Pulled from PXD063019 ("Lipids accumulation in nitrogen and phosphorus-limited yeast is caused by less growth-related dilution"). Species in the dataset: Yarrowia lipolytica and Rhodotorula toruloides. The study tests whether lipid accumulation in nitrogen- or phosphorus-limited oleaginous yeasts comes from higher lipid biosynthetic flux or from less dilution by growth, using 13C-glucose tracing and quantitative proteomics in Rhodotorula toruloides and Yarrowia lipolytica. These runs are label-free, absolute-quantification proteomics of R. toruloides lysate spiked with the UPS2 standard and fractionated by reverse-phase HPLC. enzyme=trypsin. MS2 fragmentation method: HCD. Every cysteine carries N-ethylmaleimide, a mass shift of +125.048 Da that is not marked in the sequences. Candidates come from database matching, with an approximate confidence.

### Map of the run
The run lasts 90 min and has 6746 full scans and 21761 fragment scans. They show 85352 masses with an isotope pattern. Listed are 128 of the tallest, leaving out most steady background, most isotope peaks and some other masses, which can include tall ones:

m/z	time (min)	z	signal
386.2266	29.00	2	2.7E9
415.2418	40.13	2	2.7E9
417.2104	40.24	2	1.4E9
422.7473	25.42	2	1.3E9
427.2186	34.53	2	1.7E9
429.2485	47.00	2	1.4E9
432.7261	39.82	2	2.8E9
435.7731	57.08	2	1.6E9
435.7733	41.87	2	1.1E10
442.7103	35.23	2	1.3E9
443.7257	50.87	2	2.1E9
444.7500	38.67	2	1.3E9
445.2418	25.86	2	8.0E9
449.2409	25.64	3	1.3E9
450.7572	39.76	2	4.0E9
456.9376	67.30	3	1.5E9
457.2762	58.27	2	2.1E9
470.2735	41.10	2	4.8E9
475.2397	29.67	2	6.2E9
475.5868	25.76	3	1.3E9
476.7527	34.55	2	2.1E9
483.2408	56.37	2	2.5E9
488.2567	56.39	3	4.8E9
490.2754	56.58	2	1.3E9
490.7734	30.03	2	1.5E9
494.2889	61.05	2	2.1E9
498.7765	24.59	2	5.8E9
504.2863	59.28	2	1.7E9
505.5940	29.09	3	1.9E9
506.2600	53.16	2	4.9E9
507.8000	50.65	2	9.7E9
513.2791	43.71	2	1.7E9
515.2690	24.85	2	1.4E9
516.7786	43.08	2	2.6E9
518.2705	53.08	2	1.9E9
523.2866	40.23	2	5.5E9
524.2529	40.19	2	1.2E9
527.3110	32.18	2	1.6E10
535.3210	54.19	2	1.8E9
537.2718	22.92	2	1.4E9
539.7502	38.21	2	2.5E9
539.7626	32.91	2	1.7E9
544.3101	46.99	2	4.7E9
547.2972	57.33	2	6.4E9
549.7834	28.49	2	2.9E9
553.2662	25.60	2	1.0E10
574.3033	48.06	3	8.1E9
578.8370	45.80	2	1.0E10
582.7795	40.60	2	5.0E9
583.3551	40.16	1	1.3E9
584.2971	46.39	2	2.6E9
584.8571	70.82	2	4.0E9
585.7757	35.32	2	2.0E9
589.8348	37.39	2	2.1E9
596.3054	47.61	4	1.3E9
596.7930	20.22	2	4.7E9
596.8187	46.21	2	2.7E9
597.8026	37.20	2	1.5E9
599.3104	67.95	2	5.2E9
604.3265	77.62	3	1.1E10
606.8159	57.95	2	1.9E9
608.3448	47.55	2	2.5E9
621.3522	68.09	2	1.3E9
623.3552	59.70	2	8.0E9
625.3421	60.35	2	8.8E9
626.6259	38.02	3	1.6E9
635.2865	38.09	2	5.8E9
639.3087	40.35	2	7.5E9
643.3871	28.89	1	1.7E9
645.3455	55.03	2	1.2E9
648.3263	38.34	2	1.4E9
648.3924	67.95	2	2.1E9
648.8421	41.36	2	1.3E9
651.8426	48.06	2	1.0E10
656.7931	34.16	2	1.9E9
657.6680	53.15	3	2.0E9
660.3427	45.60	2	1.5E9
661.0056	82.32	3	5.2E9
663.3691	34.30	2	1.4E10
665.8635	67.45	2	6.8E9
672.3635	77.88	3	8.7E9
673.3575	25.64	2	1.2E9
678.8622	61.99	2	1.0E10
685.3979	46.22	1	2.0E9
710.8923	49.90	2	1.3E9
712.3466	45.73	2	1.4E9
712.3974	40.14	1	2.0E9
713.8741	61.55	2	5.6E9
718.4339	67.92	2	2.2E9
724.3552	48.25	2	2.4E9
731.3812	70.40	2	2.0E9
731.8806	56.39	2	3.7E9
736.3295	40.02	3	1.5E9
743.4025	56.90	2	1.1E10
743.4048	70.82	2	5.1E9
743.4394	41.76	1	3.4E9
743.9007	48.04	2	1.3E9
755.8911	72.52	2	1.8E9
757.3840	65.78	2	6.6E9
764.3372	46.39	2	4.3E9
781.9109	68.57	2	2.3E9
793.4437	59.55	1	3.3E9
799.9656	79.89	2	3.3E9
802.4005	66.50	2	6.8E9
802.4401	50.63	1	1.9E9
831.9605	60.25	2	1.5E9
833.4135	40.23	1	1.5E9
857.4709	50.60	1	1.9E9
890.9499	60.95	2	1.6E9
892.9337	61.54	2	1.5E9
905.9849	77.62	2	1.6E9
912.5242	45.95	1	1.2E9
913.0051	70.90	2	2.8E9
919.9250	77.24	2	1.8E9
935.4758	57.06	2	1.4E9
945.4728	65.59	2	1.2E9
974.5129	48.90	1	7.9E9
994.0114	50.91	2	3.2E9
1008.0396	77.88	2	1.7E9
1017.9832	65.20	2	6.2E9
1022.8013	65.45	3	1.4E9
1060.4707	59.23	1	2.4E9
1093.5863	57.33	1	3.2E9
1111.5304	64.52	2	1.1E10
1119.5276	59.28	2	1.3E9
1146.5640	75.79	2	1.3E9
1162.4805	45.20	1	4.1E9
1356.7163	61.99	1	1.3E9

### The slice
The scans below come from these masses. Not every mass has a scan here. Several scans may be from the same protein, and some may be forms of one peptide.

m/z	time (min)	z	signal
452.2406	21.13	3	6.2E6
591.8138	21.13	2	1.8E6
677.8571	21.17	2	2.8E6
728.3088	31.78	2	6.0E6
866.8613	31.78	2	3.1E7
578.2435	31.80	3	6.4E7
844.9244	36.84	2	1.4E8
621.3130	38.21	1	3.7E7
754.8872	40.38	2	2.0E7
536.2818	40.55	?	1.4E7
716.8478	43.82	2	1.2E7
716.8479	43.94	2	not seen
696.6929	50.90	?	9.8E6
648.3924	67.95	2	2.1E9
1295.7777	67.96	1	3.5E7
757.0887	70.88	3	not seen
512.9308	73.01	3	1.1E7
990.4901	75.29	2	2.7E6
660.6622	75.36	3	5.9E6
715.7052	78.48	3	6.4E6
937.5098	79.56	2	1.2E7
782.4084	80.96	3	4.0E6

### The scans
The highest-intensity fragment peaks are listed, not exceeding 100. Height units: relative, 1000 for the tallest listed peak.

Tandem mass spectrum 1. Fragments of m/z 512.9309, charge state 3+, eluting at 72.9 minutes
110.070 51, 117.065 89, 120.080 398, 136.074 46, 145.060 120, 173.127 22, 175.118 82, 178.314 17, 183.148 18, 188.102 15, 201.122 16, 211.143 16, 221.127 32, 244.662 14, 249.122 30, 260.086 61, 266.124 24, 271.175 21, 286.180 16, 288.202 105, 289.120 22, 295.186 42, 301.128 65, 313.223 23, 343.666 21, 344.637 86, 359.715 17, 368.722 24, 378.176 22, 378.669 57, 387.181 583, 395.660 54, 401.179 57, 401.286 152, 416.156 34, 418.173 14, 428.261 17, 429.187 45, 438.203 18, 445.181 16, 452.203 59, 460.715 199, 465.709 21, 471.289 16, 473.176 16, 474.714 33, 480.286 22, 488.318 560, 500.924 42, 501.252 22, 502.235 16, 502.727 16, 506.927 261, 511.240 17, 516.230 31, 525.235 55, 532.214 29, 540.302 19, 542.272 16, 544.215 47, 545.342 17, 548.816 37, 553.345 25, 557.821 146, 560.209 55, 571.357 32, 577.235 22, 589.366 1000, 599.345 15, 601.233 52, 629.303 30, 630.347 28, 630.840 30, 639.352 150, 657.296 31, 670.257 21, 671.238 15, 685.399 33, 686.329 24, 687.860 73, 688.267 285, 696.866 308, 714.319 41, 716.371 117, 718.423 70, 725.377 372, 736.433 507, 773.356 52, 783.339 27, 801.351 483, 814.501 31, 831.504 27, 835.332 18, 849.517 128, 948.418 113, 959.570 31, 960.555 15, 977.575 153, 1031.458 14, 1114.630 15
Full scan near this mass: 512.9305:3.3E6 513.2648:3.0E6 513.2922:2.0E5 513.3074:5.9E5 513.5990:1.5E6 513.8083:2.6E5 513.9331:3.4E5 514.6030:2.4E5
Top hit: SGDYHQIFTSLLR
Assignment confidence: very high
From: BY PROTMAP: gi|472584205|gb|EMS21811.1| GMP synthase [Rhodosporidium toruloides NP11] gi|647394469|emb|CDR35699.1| RHTO0S01e05160g1_1 [Rhodosporidium toruloides] (FGENESH: predicted gene_10.130, A0A0K3CL65)
Assigned peaks: 110.070 -> immonium H, 117.065 -> a2, 120.080 -> immonium F, 136.074 -> immonium Y, 145.060 -> b2, 173.127 -> int SL-CO, 175.118 -> y1, 201.122 -> int SL, 221.127 -> int FT-CO, 244.662 -> y4^2+, 249.122 -> int FT, 260.086 -> b3, 266.124 -> int HQ, 271.175 -> y2-NH3, 286.180 -> y5-H2O^2+, 288.202 -> y2, 295.186 -> y5^2+, 301.128 -> int YH, 344.637 -> b6^2+, 359.715 -> y6-H2O^2+, 368.722 -> y6^2+, 401.179 -> b7^2+, 401.286 -> y3, 416.156 -> int DYH, 429.187 -> int YHQ, 465.709 -> b8-H2O^2+, 471.289 -> y4-NH3, 473.176 -> int GDYH, 474.714 -> b8^2+, 480.286 -> y8-H2O^2+, 488.318 -> y4, 506.927 -> precursor-H2O^3+, 516.230 -> b9-H2O^2+, 525.235 -> b9^2+, 532.214 -> a5, 542.272 -> int YHQI, 544.215 -> int DYHQ, 548.816 -> y9-H2O^2+, 557.821 -> y9^2+, 560.209 -> b5, 571.357 -> y5-H2O, 589.366 -> y5, 630.347 -> y10-H2O^2+, 630.840 -> y10-NH3^2+, 639.352 -> y10^2+, 670.257 -> b6-H2O, 671.238 -> b6-NH3, 687.860 -> y11-H2O^2+, 688.267 -> b6, 696.866 -> y11^2+, 716.371 -> y12-H2O^2+, 718.423 -> y6-H2O, 725.377 -> y12^2+, 736.433 -> y6, 773.356 -> a7, 783.339 -> b7-H2O, 801.351 -> b7, 831.504 -> y7-H2O, 849.517 -> y7, 948.418 -> b8, 959.570 -> y8-H2O, 960.555 -> y8-NH3, 977.575 -> y8, 1031.458 -> b9-H2O, 1114.630 -> y9

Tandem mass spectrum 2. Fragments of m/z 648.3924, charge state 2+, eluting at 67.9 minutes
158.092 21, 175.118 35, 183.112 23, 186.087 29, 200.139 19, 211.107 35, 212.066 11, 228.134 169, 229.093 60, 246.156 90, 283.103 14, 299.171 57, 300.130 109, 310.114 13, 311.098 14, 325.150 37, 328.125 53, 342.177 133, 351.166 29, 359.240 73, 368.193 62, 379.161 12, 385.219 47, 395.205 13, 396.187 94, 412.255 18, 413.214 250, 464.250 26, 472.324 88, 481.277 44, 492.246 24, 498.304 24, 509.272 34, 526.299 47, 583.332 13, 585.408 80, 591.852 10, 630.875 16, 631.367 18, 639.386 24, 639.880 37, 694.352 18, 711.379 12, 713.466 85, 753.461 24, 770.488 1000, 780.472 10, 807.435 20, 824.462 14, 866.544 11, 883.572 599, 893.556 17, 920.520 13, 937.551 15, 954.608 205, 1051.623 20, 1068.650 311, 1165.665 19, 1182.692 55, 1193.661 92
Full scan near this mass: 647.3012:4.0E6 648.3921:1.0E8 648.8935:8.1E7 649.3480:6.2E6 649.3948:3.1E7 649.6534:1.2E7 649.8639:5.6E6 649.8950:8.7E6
Top hit: INNAIGQILIAR
Assignment confidence: very high
From: Tryptophan synthase (FGENESH: predicted gene_1.799, A0A0K3C7V9)
Assigned peaks: 158.092 -> y1-NH3, 175.118 -> y1, 186.087 -> int NA, 200.139 -> a2, 211.107 -> b2-NH3, 228.134 -> b2, 229.093 -> int NN, 246.156 -> y2, 299.171 -> int NAI, 300.130 -> int NNA, 325.150 -> b3-NH3, 342.177 -> b3, 359.240 -> y3, 385.219 -> a4, 395.205 -> b4-H2O, 396.187 -> b4-NH3, 412.255 -> int IGQI, 413.214 -> b4, 472.324 -> y4, 498.304 -> a5, 509.272 -> b5-NH3, 526.299 -> b5, 583.332 -> y11-NH3^2+, 585.408 -> y5, 591.852 -> y11^2+, 639.386 -> precursor-H2O^2+, 639.880 -> precursor-NH3^2+, 694.352 -> b7-NH3, 711.379 -> b7, 713.466 -> y6, 753.461 -> y7-NH3, 770.488 -> y7, 807.435 -> b8-NH3, 824.462 -> b8, 866.544 -> y8-NH3, 883.572 -> y8, 920.520 -> b9-NH3, 937.551 -> b9, 954.608 -> y9, 1051.623 -> y10-NH3, 1068.650 -> y10, 1165.665 -> y11-NH3, 1182.692 -> y11

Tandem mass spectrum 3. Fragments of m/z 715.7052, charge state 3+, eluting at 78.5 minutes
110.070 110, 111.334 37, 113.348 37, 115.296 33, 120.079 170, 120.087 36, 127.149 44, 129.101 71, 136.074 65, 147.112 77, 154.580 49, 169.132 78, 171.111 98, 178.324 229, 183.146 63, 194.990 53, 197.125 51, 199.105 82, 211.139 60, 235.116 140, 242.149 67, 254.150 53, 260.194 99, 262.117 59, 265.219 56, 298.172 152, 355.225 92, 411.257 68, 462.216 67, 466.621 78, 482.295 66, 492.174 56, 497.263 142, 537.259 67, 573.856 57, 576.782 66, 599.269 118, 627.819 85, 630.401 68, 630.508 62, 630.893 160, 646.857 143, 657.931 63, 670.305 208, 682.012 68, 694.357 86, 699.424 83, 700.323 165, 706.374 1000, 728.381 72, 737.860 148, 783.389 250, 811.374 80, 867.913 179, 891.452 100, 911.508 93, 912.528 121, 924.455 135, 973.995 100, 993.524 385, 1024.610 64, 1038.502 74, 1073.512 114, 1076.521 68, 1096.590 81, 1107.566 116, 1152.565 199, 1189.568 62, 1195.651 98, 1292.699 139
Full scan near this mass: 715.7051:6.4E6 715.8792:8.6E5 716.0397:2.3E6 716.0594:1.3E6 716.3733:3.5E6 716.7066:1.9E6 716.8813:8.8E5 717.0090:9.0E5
Top hit: TPVILM(ox)GYFNPLLAHGEEK
Assignment confidence: very high
From: Tryptophan synthase (FGENESH: predicted gene_1.799, A0A0K3C7V9)
Assigned peaks: 110.070 -> immonium H, 120.079 -> immonium F, 129.101 -> y1-H2O, 136.074 -> immonium Y, 147.112 -> y1, 169.132 -> int PV-CO, 171.111 -> a2, 183.146 -> int PL-CO, 197.125 -> int PV, 199.105 -> b2, 211.139 -> int PL, 262.117 -> int FN, 298.172 -> b3, 411.257 -> b4, 462.216 -> y4, 497.263 -> y9^2+, 599.269 -> y5, 627.819 -> y11^2+, 670.305 -> y6, 682.012 -> y18^3+, 728.381 -> b7, 737.860 -> y13^2+, 783.389 -> y7, 811.374 -> y14^2+, 867.913 -> y15^2+, 891.452 -> b8, 924.455 -> y16^2+, 973.995 -> y17^2+, 993.524 -> y9, 1107.566 -> y10, 1152.565 -> b10

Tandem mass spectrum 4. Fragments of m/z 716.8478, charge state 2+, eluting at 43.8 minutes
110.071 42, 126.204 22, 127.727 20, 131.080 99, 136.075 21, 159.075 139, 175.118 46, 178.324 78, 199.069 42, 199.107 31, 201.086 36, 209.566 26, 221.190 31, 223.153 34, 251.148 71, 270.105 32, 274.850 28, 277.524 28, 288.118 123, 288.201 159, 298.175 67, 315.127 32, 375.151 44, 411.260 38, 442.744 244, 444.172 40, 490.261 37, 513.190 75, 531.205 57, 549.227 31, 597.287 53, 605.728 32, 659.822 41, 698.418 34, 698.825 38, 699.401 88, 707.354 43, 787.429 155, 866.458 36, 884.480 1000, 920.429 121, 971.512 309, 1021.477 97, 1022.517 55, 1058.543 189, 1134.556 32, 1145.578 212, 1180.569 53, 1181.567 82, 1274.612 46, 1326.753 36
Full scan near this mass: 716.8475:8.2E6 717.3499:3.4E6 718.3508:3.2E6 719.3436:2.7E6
Top hit: SAESSSPPSLSDIR
Assignment confidence: very high
From: Proteophosphoglycan 5 (FGENESH: predicted gene_15.211, A0A0K3CN60)
Assigned peaks: 131.080 -> a2, 159.075 -> b2, 175.118 -> y1, 201.086 -> int AE, 270.105 -> b3-H2O, 288.118 -> b3, 288.201 -> y2, 298.175 -> int PSL, 375.151 -> b4, 442.744 -> y8^2+, 444.172 -> b5-H2O, 490.261 -> y4, 531.205 -> b6-H2O, 597.287 -> int PPSLSD, 787.429 -> y7, 884.480 -> y8, 971.512 -> y9, 1058.543 -> y10, 1145.578 -> y11, 1274.612 -> y12

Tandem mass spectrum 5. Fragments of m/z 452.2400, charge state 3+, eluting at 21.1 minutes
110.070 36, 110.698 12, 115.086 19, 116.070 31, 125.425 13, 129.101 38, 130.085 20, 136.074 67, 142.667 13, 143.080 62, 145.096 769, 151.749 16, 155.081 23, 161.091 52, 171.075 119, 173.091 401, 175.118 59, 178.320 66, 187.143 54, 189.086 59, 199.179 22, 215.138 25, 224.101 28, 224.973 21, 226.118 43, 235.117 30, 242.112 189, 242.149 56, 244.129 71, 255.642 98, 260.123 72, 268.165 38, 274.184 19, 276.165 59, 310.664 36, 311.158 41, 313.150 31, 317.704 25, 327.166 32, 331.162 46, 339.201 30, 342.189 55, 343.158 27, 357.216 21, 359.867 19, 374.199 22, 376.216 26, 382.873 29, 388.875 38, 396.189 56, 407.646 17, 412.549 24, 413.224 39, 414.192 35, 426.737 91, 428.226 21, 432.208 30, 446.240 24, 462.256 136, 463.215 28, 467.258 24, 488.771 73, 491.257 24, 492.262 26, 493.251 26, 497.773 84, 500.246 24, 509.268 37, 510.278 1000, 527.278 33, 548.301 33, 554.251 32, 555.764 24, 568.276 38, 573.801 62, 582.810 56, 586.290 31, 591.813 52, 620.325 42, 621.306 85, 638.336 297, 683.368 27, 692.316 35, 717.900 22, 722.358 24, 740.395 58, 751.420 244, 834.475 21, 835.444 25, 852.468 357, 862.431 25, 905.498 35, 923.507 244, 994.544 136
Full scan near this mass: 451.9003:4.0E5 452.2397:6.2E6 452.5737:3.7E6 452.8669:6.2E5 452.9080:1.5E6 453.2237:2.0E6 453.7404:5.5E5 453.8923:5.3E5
Top hit: TASTAATLQPHTR
Assignment confidence: very high
From: Glutamyl-tRNA(Gln) amidotransferase subunit B, mitochondrial (AAT19DRAFT_11436, A0A2S9ZWT4)
Assigned peaks: 110.070 -> immonium H, 115.086 -> int AA-CO, 143.080 -> int AA, 145.096 -> a2, 155.081 -> b2-H2O, 161.091 -> int ST-CO, 171.075 -> int ST-H2O, 173.091 -> b2, 175.118 -> y1, 187.143 -> int TL-CO, 189.086 -> int ST, 215.138 -> int TL, 226.118 -> int QP, 235.117 -> int PH, 242.112 -> b3-H2O, 242.149 -> int LQ, 244.129 -> int TAA, 255.642 -> y4^2+, 260.123 -> b3, 276.165 -> y2, 310.664 -> y5-H2O^2+, 311.158 -> y5-NH3^2+, 331.162 -> int ASTA, 339.201 -> int LQP, 343.158 -> b4-H2O, 376.216 -> y6^2+, 413.224 -> y3, 426.737 -> y7^2+, 432.208 -> b5, 446.240 -> precursor-H2O^3+, 462.256 -> y8^2+, 488.771 -> y9-H2O^2+, 492.262 -> y4-H2O, 493.251 -> y4-NH3, 497.773 -> y9^2+, 510.278 -> y4, 548.301 -> y10^2+, 582.810 -> y11-H2O^2+, 591.813 -> y11^2+, 620.325 -> y5-H2O, 621.306 -> y5-NH3, 638.336 -> y5, 751.420 -> y6, 835.444 -> y7-NH3, 852.468 -> y7, 905.498 -> y8-H2O, 923.507 -> y8, 994.544 -> y9

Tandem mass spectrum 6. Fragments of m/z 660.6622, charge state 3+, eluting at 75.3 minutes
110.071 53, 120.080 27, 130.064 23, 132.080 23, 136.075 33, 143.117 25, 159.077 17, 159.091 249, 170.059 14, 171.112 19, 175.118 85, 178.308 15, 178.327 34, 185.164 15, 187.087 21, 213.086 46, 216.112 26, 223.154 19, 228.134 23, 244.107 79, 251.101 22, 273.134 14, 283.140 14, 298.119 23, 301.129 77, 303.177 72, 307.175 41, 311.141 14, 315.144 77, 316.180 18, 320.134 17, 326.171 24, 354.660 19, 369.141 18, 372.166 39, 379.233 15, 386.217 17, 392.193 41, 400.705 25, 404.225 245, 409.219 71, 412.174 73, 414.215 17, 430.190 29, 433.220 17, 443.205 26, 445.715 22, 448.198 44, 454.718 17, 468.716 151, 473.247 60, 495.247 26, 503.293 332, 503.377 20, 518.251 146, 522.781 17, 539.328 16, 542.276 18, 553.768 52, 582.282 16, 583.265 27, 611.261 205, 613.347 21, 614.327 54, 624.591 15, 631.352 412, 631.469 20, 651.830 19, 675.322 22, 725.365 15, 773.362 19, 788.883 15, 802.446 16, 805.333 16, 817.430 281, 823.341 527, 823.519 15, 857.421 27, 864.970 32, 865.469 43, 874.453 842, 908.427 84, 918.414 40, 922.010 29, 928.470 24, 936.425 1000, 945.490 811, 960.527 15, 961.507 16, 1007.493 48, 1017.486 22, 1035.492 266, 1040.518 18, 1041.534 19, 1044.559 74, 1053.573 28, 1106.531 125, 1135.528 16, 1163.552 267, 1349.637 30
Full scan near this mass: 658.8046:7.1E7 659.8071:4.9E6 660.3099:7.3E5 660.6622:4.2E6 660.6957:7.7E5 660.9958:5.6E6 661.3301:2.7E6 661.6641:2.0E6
Top hit: HYFYPDLVAGWQVTQR
Assignment confidence: very high
From: Glutamyl-tRNA(Gln) amidotransferase subunit B, mitochondrial (AAT19DRAFT_11436, A0A2S9ZWT4)
Assigned peaks: 110.071 -> immonium H, 120.080 -> immonium F, 136.075 -> immonium Y, 143.117 -> int VA-CO, 159.091 -> immonium W, 171.112 -> int VA, 175.118 -> y1, 213.086 -> int PD, 216.112 -> int GW-CO, 228.134 -> int QV, 244.107 -> int GW, 273.134 -> a2, 301.129 -> b2, 303.177 -> y2, 307.175 -> y5-H2O^2+, 311.141 -> int YF, 315.144 -> int WQ, 316.180 -> y5^2+, 326.171 -> int PDL, 354.660 -> b5^2+, 372.166 -> int GWQ, 386.217 -> y3-H2O, 400.705 -> y6-NH3^2+, 404.225 -> y3, 409.219 -> y6^2+, 412.174 -> b6^2+, 414.215 -> int WQV, 430.190 -> b3-H2O, 443.205 -> int AGWQ, 448.198 -> b3, 468.716 -> b7^2+, 473.247 -> y8^2+, 503.293 -> y4, 518.251 -> b8^2+, 522.781 -> y9^2+, 553.768 -> b9^2+, 582.282 -> b10^2+, 583.265 -> a4, 611.261 -> b4, 613.347 -> y5-H2O, 614.327 -> y5-NH3, 631.352 -> y5, 675.322 -> b11^2+, 788.883 -> b13^2+, 805.333 -> b6-H2O, 817.430 -> y6, 823.341 -> b6, 857.421 -> y7-NH3, 874.453 -> y7, 908.427 -> a7, 918.414 -> b7-H2O, 928.470 -> y8-NH3, 936.425 -> b7, 945.490 -> y8, 1007.493 -> a8, 1017.486 -> b8-H2O, 1035.492 -> b8, 1044.559 -> y9, 1106.531 -> b9, 1163.552 -> b10, 1349.637 -> b11

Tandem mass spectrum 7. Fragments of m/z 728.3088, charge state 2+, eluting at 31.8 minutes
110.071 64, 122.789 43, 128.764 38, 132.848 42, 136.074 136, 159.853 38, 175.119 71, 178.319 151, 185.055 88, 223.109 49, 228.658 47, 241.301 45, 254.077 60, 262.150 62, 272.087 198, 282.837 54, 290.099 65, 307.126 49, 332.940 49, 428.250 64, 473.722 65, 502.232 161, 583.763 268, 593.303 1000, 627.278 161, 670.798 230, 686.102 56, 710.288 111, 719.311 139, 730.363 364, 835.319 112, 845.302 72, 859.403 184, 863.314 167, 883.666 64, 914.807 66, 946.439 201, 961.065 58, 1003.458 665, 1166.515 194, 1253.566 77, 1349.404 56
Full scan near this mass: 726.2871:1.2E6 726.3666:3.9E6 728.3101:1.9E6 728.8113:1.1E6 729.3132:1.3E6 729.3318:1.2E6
Top hit: DSSYGSEHPSFSR
Assignment confidence: very high
From: GRASP55/65 PDZ-like domain-domain containing protein (AAT19DRAFT_11161, A0A2S9ZXD8)
Assigned peaks: 110.071 -> immonium H, 136.074 -> immonium Y, 175.119 -> y1, 185.055 -> b2-H2O, 262.150 -> y2, 272.087 -> b3-H2O, 290.099 -> b3, 473.722 -> y8^2+, 502.232 -> y9^2+, 583.763 -> y10^2+, 593.303 -> y5, 627.278 -> y11^2+, 670.798 -> y12^2+, 719.311 -> precursor-H2O^2+, 730.363 -> y6, 835.319 -> a8, 845.302 -> b8-H2O, 859.403 -> y7, 863.314 -> b8, 946.439 -> y8, 1003.458 -> y9, 1166.515 -> y10, 1253.566 -> y11

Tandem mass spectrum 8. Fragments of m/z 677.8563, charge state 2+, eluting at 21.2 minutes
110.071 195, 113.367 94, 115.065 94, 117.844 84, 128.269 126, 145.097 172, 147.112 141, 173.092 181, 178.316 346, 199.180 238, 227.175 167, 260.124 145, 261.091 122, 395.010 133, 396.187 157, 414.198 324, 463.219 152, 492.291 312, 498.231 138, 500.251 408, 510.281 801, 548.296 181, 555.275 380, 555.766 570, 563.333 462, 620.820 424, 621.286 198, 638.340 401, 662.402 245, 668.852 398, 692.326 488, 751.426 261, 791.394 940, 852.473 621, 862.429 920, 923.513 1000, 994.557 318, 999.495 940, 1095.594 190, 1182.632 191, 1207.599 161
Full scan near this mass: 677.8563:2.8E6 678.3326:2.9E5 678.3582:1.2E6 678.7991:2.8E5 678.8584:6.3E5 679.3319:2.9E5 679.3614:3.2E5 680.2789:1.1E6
Same neutral mass as scan 5, in a different charge state and at about the same time. The peaks in common include scan 5's b3, y4, y5, y6, y7, y8, y9 and y10^2+.
Top hit: TASTAATLQPHTR
Assignment confidence: very high
From: Glutamyl-tRNA(Gln) amidotransferase subunit B, mitochondrial (AAT19DRAFT_11436, A0A2S9ZWT4)
Assigned peaks: 110.071 -> immonium H, 145.097 -> a2, 173.092 -> b2, 260.124 -> b3, 414.198 -> b5-H2O, 510.281 -> y4, 548.296 -> y10^2+, 638.340 -> y5, 668.852 -> precursor-H2O^2+, 751.426 -> y6, 852.473 -> y7, 923.513 -> y8, 994.557 -> y9, 1095.594 -> y10, 1182.632 -> y11
Probable second peptide in the scan: LLQHAVASANSDK, 2+, precursor 677.36. Ions: 147.112 -> y1, 227.175 -> b2, 463.219 -> y4, 563.333 -> b5, 621.286 -> y6, 662.402 -> b6, 692.326 -> y7, 791.394 -> y8, 862.429 -> y9, 999.495 -> y10

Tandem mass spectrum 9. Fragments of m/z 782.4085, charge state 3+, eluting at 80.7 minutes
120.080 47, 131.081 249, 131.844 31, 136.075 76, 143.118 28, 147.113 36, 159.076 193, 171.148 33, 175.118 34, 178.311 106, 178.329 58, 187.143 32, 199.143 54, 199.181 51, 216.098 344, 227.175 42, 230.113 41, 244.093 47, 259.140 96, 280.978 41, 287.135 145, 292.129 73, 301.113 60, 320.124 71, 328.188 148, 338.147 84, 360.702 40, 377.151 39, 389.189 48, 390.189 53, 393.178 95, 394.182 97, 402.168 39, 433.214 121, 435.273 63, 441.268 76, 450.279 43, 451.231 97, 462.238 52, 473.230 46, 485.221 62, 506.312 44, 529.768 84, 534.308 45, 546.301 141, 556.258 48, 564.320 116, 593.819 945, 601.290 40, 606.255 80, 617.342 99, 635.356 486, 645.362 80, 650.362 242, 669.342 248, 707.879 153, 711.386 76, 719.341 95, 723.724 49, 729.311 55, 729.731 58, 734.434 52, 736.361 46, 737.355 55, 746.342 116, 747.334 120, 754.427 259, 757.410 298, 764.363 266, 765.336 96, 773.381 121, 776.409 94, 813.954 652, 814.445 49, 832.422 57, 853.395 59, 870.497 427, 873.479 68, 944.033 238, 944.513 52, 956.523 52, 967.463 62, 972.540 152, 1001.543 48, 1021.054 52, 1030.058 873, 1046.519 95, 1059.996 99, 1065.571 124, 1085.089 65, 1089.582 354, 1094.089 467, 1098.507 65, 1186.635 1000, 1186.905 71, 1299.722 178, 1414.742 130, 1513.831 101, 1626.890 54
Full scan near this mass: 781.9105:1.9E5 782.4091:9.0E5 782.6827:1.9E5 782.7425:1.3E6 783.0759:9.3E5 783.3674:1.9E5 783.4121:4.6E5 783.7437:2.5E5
Top hit: SAGAN(deam)GFIIVDLPPEEAVNFRK
Assignment confidence: very high
From: Tryptophan synthase (FGENESH: predicted gene_1.799, A0A0K3C7V9)
Assigned peaks: 120.080 -> immonium F, 131.081 -> a2, 147.113 -> y1, 159.076 -> b2, 199.181 -> int II-CO, 216.098 -> b3, 227.175 -> int II, 244.093 -> int GAN(deam), 259.140 -> a4, 287.135 -> b4, 320.124 -> int N(deam)GF, 328.188 -> int IVD, 402.168 -> b5, 433.214 -> int N(deam)GFI, 450.279 -> y3, 564.320 -> y4, 593.819 -> y10^2+, 606.255 -> b7, 650.362 -> y11^2+, 707.879 -> y12^2+, 719.341 -> b8, 734.434 -> y6, 757.410 -> y13^2+, 776.409 -> precursor-H2O^3+, 813.954 -> y14^2+, 832.422 -> b9, 870.497 -> y15^2+, 944.033 -> y16^2+, 972.540 -> y17^2+, 1021.054 -> y18-H2O^2+, 1030.058 -> y18^2+, 1046.519 -> b11, 1065.571 -> y19^2+, 1085.089 -> y20-H2O^2+, 1089.582 -> y9, 1094.089 -> y20^2+, 1186.635 -> y10, 1299.722 -> y11, 1414.742 -> y12, 1513.831 -> y13, 1626.890 -> y14

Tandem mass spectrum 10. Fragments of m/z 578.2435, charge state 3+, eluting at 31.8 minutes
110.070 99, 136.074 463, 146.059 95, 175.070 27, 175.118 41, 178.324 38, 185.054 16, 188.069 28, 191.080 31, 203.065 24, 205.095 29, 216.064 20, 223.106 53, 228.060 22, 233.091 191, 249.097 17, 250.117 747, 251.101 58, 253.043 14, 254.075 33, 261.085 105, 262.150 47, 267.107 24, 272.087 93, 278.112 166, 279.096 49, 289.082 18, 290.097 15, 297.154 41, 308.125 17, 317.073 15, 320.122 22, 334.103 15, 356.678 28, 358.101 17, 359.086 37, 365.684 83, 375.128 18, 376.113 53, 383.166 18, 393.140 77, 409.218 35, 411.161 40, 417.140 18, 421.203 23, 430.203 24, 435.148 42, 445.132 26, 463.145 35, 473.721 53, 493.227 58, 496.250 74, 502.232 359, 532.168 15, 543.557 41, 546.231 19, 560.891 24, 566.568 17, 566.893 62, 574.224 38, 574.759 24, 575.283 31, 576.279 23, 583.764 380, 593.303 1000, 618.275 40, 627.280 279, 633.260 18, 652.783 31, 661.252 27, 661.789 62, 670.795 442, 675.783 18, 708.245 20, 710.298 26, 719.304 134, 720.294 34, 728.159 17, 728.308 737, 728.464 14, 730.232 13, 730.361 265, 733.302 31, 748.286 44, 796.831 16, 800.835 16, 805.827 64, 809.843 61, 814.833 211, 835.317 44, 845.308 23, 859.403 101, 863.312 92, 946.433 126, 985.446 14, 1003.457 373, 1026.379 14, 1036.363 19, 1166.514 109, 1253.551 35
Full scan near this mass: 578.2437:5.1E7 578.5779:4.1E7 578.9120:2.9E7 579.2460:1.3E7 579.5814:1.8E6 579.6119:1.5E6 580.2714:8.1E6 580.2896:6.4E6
Relative to scan 7, this peptide measures about 277.11 Da heavier. The two peak together, so the shorter may have broken off the longer in the ion source. The peaks in common include scan 7's y8^2+, y9, y9^2+, y10, y10^2+, y11, y11^2+ and y12^2+.
Top hit: NYDSSYGSEHPSFSR
Assignment confidence: very high
From: GRASP55/65 PDZ-like domain-domain containing protein (AAT19DRAFT_11161, A0A2S9ZXD8)
Assigned peaks: 110.070 -> immonium H, 136.074 -> immonium Y, 175.070 -> int SS, 175.118 -> y1, 185.054 -> int DS-H2O, 203.065 -> int DS, 223.106 -> int SY-CO, 233.091 -> int SY-H2O, 249.097 -> int EH-H2O, 250.117 -> a2, 251.101 -> int SY, 261.085 -> b2-NH3, 262.150 -> y2, 267.107 -> int EH, 272.087 -> int DSS-H2O, 278.112 -> b2, 279.096 -> int YD, 290.097 -> int DSS, 297.154 -> y5^2+, 308.125 -> int SYG, 356.678 -> y6-H2O^2+, 365.684 -> y6^2+, 375.128 -> b3-H2O, 376.113 -> b3-NH3, 393.140 -> b3, 409.218 -> y3, 411.161 -> int GSEH, 421.203 -> y7-H2O^2+, 430.203 -> y7^2+, 463.145 -> b4-NH3, 473.721 -> y8^2+, 493.227 -> y9-H2O^2+, 496.250 -> y4, 502.232 -> y9^2+, 574.759 -> y10-H2O^2+, 576.279 -> y5-NH3, 583.764 -> y10^2+, 593.303 -> y5, 618.275 -> y11-H2O^2+, 627.280 -> y11^2+, 661.789 -> y12-H2O^2+, 670.795 -> y12^2+, 719.304 -> y13-H2O^2+, 728.308 -> y13^2+, 730.361 -> y6, 800.835 -> y14-H2O^2+, 809.843 -> y14^2+, 859.403 -> y7, 946.433 -> y8, 985.446 -> y9-H2O, 1003.457 -> y9, 1166.514 -> y10, 1253.551 -> y11

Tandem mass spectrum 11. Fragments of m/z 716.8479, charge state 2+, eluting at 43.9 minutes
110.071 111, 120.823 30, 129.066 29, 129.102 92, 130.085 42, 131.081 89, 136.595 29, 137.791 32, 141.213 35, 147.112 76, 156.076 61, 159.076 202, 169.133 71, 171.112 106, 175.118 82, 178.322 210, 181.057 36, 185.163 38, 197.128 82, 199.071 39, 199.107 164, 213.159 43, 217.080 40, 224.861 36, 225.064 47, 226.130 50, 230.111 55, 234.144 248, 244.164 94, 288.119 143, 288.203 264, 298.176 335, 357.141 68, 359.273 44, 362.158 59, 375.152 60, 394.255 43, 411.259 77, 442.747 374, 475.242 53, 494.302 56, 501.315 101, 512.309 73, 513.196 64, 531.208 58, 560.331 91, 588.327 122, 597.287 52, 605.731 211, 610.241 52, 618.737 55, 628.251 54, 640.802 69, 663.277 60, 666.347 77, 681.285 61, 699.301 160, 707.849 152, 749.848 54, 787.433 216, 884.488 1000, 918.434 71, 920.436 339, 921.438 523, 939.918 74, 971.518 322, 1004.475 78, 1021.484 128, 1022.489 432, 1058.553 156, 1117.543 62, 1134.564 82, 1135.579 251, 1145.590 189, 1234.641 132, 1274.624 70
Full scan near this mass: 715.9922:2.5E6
The same precursor as scan 4 and at about the same time. Recurring here: that scan's y2, y7, y8, y8^2+, y9, y10, y11 and y12.
Top hit: SAESSSPPSLSDIR
Assignment confidence: very high
From: Proteophosphoglycan 5 (FGENESH: predicted gene_15.211, A0A0K3CN60)
Assigned peaks: 131.081 -> a2, 159.076 -> b2, 175.118 -> y1, 288.119 -> b3, 288.203 -> y2, 298.176 -> int PSL, 357.141 -> b4-H2O, 375.152 -> b4, 442.747 -> y8^2+, 531.208 -> b6-H2O, 597.287 -> int PPSLSD, 628.251 -> b7-H2O, 707.849 -> precursor-H2O^2+, 787.433 -> y7, 884.488 -> y8, 971.518 -> y9, 1058.553 -> y10, 1145.590 -> y11, 1274.624 -> y12

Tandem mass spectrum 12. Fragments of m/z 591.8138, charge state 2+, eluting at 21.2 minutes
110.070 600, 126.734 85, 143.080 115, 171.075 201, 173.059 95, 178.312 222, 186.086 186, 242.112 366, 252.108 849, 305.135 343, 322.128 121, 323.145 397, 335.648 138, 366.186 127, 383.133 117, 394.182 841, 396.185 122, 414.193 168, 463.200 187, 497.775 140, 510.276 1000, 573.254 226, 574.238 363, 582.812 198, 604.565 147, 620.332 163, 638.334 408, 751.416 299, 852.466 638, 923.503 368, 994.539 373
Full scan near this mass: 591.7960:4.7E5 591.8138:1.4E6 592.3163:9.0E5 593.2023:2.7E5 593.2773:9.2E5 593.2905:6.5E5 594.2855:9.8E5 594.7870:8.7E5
Relative to scan 8, the neutral mass is about 172.09 Da lighter. Recurring here: scan 8's y4, y5, y6, y7, y8 and y9.
Top hit: STAATLQPHTR
Assignment confidence: very high
From: Glutamyl-tRNA(Gln) amidotransferase subunit B, mitochondrial (AAT19DRAFT_11436, A0A2S9ZWT4)
Assigned peaks: 110.070 -> immonium H, 143.080 -> int AA, 171.075 -> b2-H2O, 242.112 -> b3-H2O, 414.193 -> b5-H2O, 497.775 -> y9^2+, 510.276 -> y4, 582.812 -> precursor-H2O^2+, 638.334 -> y5, 751.416 -> y6, 852.466 -> y7, 923.503 -> y8, 994.539 -> y9

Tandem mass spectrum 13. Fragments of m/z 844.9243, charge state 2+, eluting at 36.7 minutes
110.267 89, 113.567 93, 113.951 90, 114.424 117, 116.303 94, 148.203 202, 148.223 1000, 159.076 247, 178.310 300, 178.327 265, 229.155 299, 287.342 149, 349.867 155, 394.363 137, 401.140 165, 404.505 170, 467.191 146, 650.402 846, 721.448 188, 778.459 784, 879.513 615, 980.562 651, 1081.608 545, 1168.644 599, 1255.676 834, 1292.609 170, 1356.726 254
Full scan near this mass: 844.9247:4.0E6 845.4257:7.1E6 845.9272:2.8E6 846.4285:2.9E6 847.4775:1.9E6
Top hit: SASSTSSTTTGAPRPAPL
Assignment confidence: very high
From: histone acetyltransferase (AAT19DRAFT_11170, A0A2S9ZXG8)
Assigned peaks: 159.076 -> b2, 229.155 -> y2, 650.402 -> y6, 721.448 -> y7, 778.459 -> y8, 879.513 -> y9, 980.562 -> y10, 1081.608 -> y11, 1168.644 -> y12, 1255.676 -> y13, 1292.609 -> b14, 1356.726 -> y14

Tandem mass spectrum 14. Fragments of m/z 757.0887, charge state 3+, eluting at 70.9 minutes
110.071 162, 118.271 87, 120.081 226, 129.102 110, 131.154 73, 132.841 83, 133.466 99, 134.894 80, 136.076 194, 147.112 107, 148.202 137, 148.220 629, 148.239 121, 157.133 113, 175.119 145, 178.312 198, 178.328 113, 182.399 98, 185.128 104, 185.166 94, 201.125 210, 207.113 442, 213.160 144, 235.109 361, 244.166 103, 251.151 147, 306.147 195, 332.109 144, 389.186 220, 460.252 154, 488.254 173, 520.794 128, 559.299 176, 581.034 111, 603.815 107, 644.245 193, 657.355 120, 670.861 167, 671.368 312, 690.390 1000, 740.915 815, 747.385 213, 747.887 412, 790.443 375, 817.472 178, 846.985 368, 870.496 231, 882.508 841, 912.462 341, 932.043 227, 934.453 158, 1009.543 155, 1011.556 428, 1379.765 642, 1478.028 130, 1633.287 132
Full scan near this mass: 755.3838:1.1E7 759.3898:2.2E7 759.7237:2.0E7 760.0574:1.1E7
Top hit: SFATVALVTPATVGHGTVTALQK
Assignment confidence: very high
From: glycogenin glucosyltransferase (FGENESH: predicted gene_5.218, A0A0K3CE13)
Assigned peaks: 110.071 -> immonium H, 120.081 -> immonium F, 129.102 -> y1-H2O, 147.112 -> y1, 157.133 -> int AL-CO, 185.128 -> int AL, 185.166 -> int LV-CO, 201.125 -> int TV, 207.113 -> a2, 213.160 -> int LV, 235.109 -> b2, 306.147 -> b3, 389.186 -> b4-H2O, 488.254 -> b5-H2O, 690.390 -> b7, 740.915 -> y15^2+, 790.443 -> y16^2+, 817.472 -> y8, 846.985 -> y17^2+, 882.508 -> y18^2+, 932.043 -> y19^2+, 1011.556 -> y10, 1379.765 -> y14

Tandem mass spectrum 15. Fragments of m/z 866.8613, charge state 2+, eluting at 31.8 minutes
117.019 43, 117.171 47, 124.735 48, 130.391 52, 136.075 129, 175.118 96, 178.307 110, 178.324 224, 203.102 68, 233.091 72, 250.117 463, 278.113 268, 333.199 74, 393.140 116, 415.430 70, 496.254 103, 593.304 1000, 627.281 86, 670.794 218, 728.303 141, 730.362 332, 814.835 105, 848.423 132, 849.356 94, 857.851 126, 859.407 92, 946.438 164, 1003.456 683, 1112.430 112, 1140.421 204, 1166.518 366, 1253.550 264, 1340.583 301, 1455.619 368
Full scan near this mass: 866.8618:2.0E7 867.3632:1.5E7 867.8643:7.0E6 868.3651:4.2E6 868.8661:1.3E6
The same neutral mass as scan 10, at another charge and at about the same time. Shared peaks include scan 10's y7, y8, y9, y10, y11, y11^2+, y12^2+ and y13^2+.
Top hit: NYDSSYGSEHPSFSR
Assignment confidence: very high
From: GRASP55/65 PDZ-like domain-domain containing protein (AAT19DRAFT_11161, A0A2S9ZXD8)
Assigned peaks: 136.075 -> immonium Y, 175.118 -> y1, 250.117 -> a2, 278.113 -> b2, 393.140 -> b3, 496.254 -> y4, 593.304 -> y5, 627.281 -> y11^2+, 670.794 -> y12^2+, 728.303 -> y13^2+, 730.362 -> y6, 857.851 -> precursor-H2O^2+, 859.407 -> y7, 946.438 -> y8, 1003.456 -> y9, 1112.430 -> a10, 1140.421 -> b10, 1166.518 -> y10, 1253.550 -> y11, 1340.583 -> y12, 1455.619 -> y13

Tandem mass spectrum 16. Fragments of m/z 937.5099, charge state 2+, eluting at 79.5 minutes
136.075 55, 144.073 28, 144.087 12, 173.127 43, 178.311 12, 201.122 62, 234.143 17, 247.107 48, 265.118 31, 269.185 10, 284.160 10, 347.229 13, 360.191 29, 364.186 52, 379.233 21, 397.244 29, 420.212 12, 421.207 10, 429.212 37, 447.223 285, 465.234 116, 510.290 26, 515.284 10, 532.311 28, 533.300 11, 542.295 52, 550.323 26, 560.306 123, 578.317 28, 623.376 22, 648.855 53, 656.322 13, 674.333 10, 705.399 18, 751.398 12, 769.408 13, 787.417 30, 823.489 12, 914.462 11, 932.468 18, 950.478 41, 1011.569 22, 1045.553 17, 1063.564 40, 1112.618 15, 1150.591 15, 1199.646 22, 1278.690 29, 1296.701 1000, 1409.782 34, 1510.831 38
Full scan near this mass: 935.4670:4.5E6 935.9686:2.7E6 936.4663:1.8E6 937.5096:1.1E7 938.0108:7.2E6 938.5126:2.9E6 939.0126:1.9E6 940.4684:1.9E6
Top hit: SLYTIPSTSTSLLYISK
Assignment confidence: very high
From: histone acetyltransferase (AAT19DRAFT_11170, A0A2S9ZXG8)
Assigned peaks: 136.075 -> immonium Y, 173.127 -> a2, 201.122 -> b2, 234.143 -> y2, 247.107 -> int YT-H2O, 265.118 -> int YT, 347.229 -> y3, 364.186 -> b3, 447.223 -> b4-H2O, 465.234 -> b4, 510.290 -> y4, 550.323 -> a5, 560.306 -> b5-H2O, 578.317 -> b5, 623.376 -> y5, 648.855 -> y12^2+, 705.399 -> y13^2+, 823.489 -> y7, 932.468 -> b9-H2O, 950.478 -> b9, 1011.569 -> y9, 1112.618 -> y10, 1199.646 -> y11, 1278.690 -> y12-H2O, 1296.701 -> y12, 1409.782 -> y13, 1510.831 -> y14

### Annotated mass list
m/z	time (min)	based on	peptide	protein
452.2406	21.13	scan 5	TASTAATLQPHTR	Glutamyl-tRNA(Gln) amidotransferase subunit B, mitochondrial (A0A2S9ZWT4)
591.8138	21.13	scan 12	STAATLQPHTR	Glutamyl-tRNA(Gln) amidotransferase subunit B, mitochondrial (A0A2S9ZWT4)
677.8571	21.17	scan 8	TASTAATLQPHTR	Glutamyl-tRNA(Gln) amidotransferase subunit B, mitochondrial (A0A2S9ZWT4)
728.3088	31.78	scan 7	DSSYGSEHPSFSR	GRASP55/65 PDZ-like domain-domain containing protein (A0A2S9ZXD8)
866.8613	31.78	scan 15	NYDSSYGSEHPSFSR	GRASP55/65 PDZ-like domain-domain containing protein (A0A2S9ZXD8)
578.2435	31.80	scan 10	NYDSSYGSEHPSFSR	GRASP55/65 PDZ-like domain-domain containing protein (A0A2S9ZXD8)
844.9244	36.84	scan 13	SASSTSSTTTGAPRPAPL	histone acetyltransferase (A0A2S9ZXG8)
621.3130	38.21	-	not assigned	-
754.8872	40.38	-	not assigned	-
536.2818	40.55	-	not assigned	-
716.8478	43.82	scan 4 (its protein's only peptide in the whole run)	SAESSSPPSLSDIR	Proteophosphoglycan 5 (A0A0K3CN60) (rests on one peptide)
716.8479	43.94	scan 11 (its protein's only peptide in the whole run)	SAESSSPPSLSDIR	Proteophosphoglycan 5 (A0A0K3CN60) (rests on one peptide)
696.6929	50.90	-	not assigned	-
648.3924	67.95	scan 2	INNAIGQILIAR	Tryptophan synthase (A0A0K3C7V9)
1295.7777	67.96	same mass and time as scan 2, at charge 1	INNAIGQILIAR	Tryptophan synthase (A0A0K3C7V9)
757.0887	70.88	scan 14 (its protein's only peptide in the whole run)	SFATVALVTPATVGHGTVTALQK	glycogenin glucosyltransferase (A0A0K3CE13) (rests on one peptide)
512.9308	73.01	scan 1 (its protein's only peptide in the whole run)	SGDYHQIFTSLLR	BY PROTMAP: gi|472584205|gb|EMS21811.1| GMP synthase [Rhodosporidium toruloides NP11] gi|647394469|emb|CDR35699.1| RHTO0S01e05160g1_1 [Rhodosporidium toruloides] (A0A0K3CL65) (rests on one peptide)
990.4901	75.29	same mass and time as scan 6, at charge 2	HYFYPDLVAGWQVTQR	Glutamyl-tRNA(Gln) amidotransferase subunit B, mitochondrial (A0A2S9ZWT4)
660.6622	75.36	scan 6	HYFYPDLVAGWQVTQR	Glutamyl-tRNA(Gln) amidotransferase subunit B, mitochondrial (A0A2S9ZWT4)
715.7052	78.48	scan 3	TPVILM(ox)GYFNPLLAHGEEK	Tryptophan synthase (A0A0K3C7V9)
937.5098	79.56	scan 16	SLYTIPSTSTSLLYISK	histone acetyltransferase (A0A2S9ZXG8)
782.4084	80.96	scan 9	SAGAN(deam)GFIIVDLPPEEAVNFRK	Tryptophan synthase (A0A0K3C7V9)

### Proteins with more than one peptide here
- Scans 2, 3 and 9: 3 peptides of Tryptophan synthase (FGENESH: predicted gene_1.799, A0A0K3C7V9). These scans cover residues 96-114, 121-142 and 381-392 of its 704 residues.
- Scans 5, 6, 8 and 12: 3 peptides of Glutamyl-tRNA(Gln) amidotransferase subunit B, mitochondrial (AAT19DRAFT_11436, A0A2S9ZWT4). These scans cover residues 21-33 and 118-133 of its 568 residues.
- Scans 7, 10 and 15: 2 peptides of GRASP55/65 PDZ-like domain-domain containing protein (AAT19DRAFT_11161, A0A2S9ZXD8). These scans cover residues 355-369 of its 418 residues.
- Scans 13 and 16: 2 peptides of histone acetyltransferase (AAT19DRAFT_11170, A0A2S9ZXG8). These scans cover residues 141-157 and 432-449 of its 567 residues.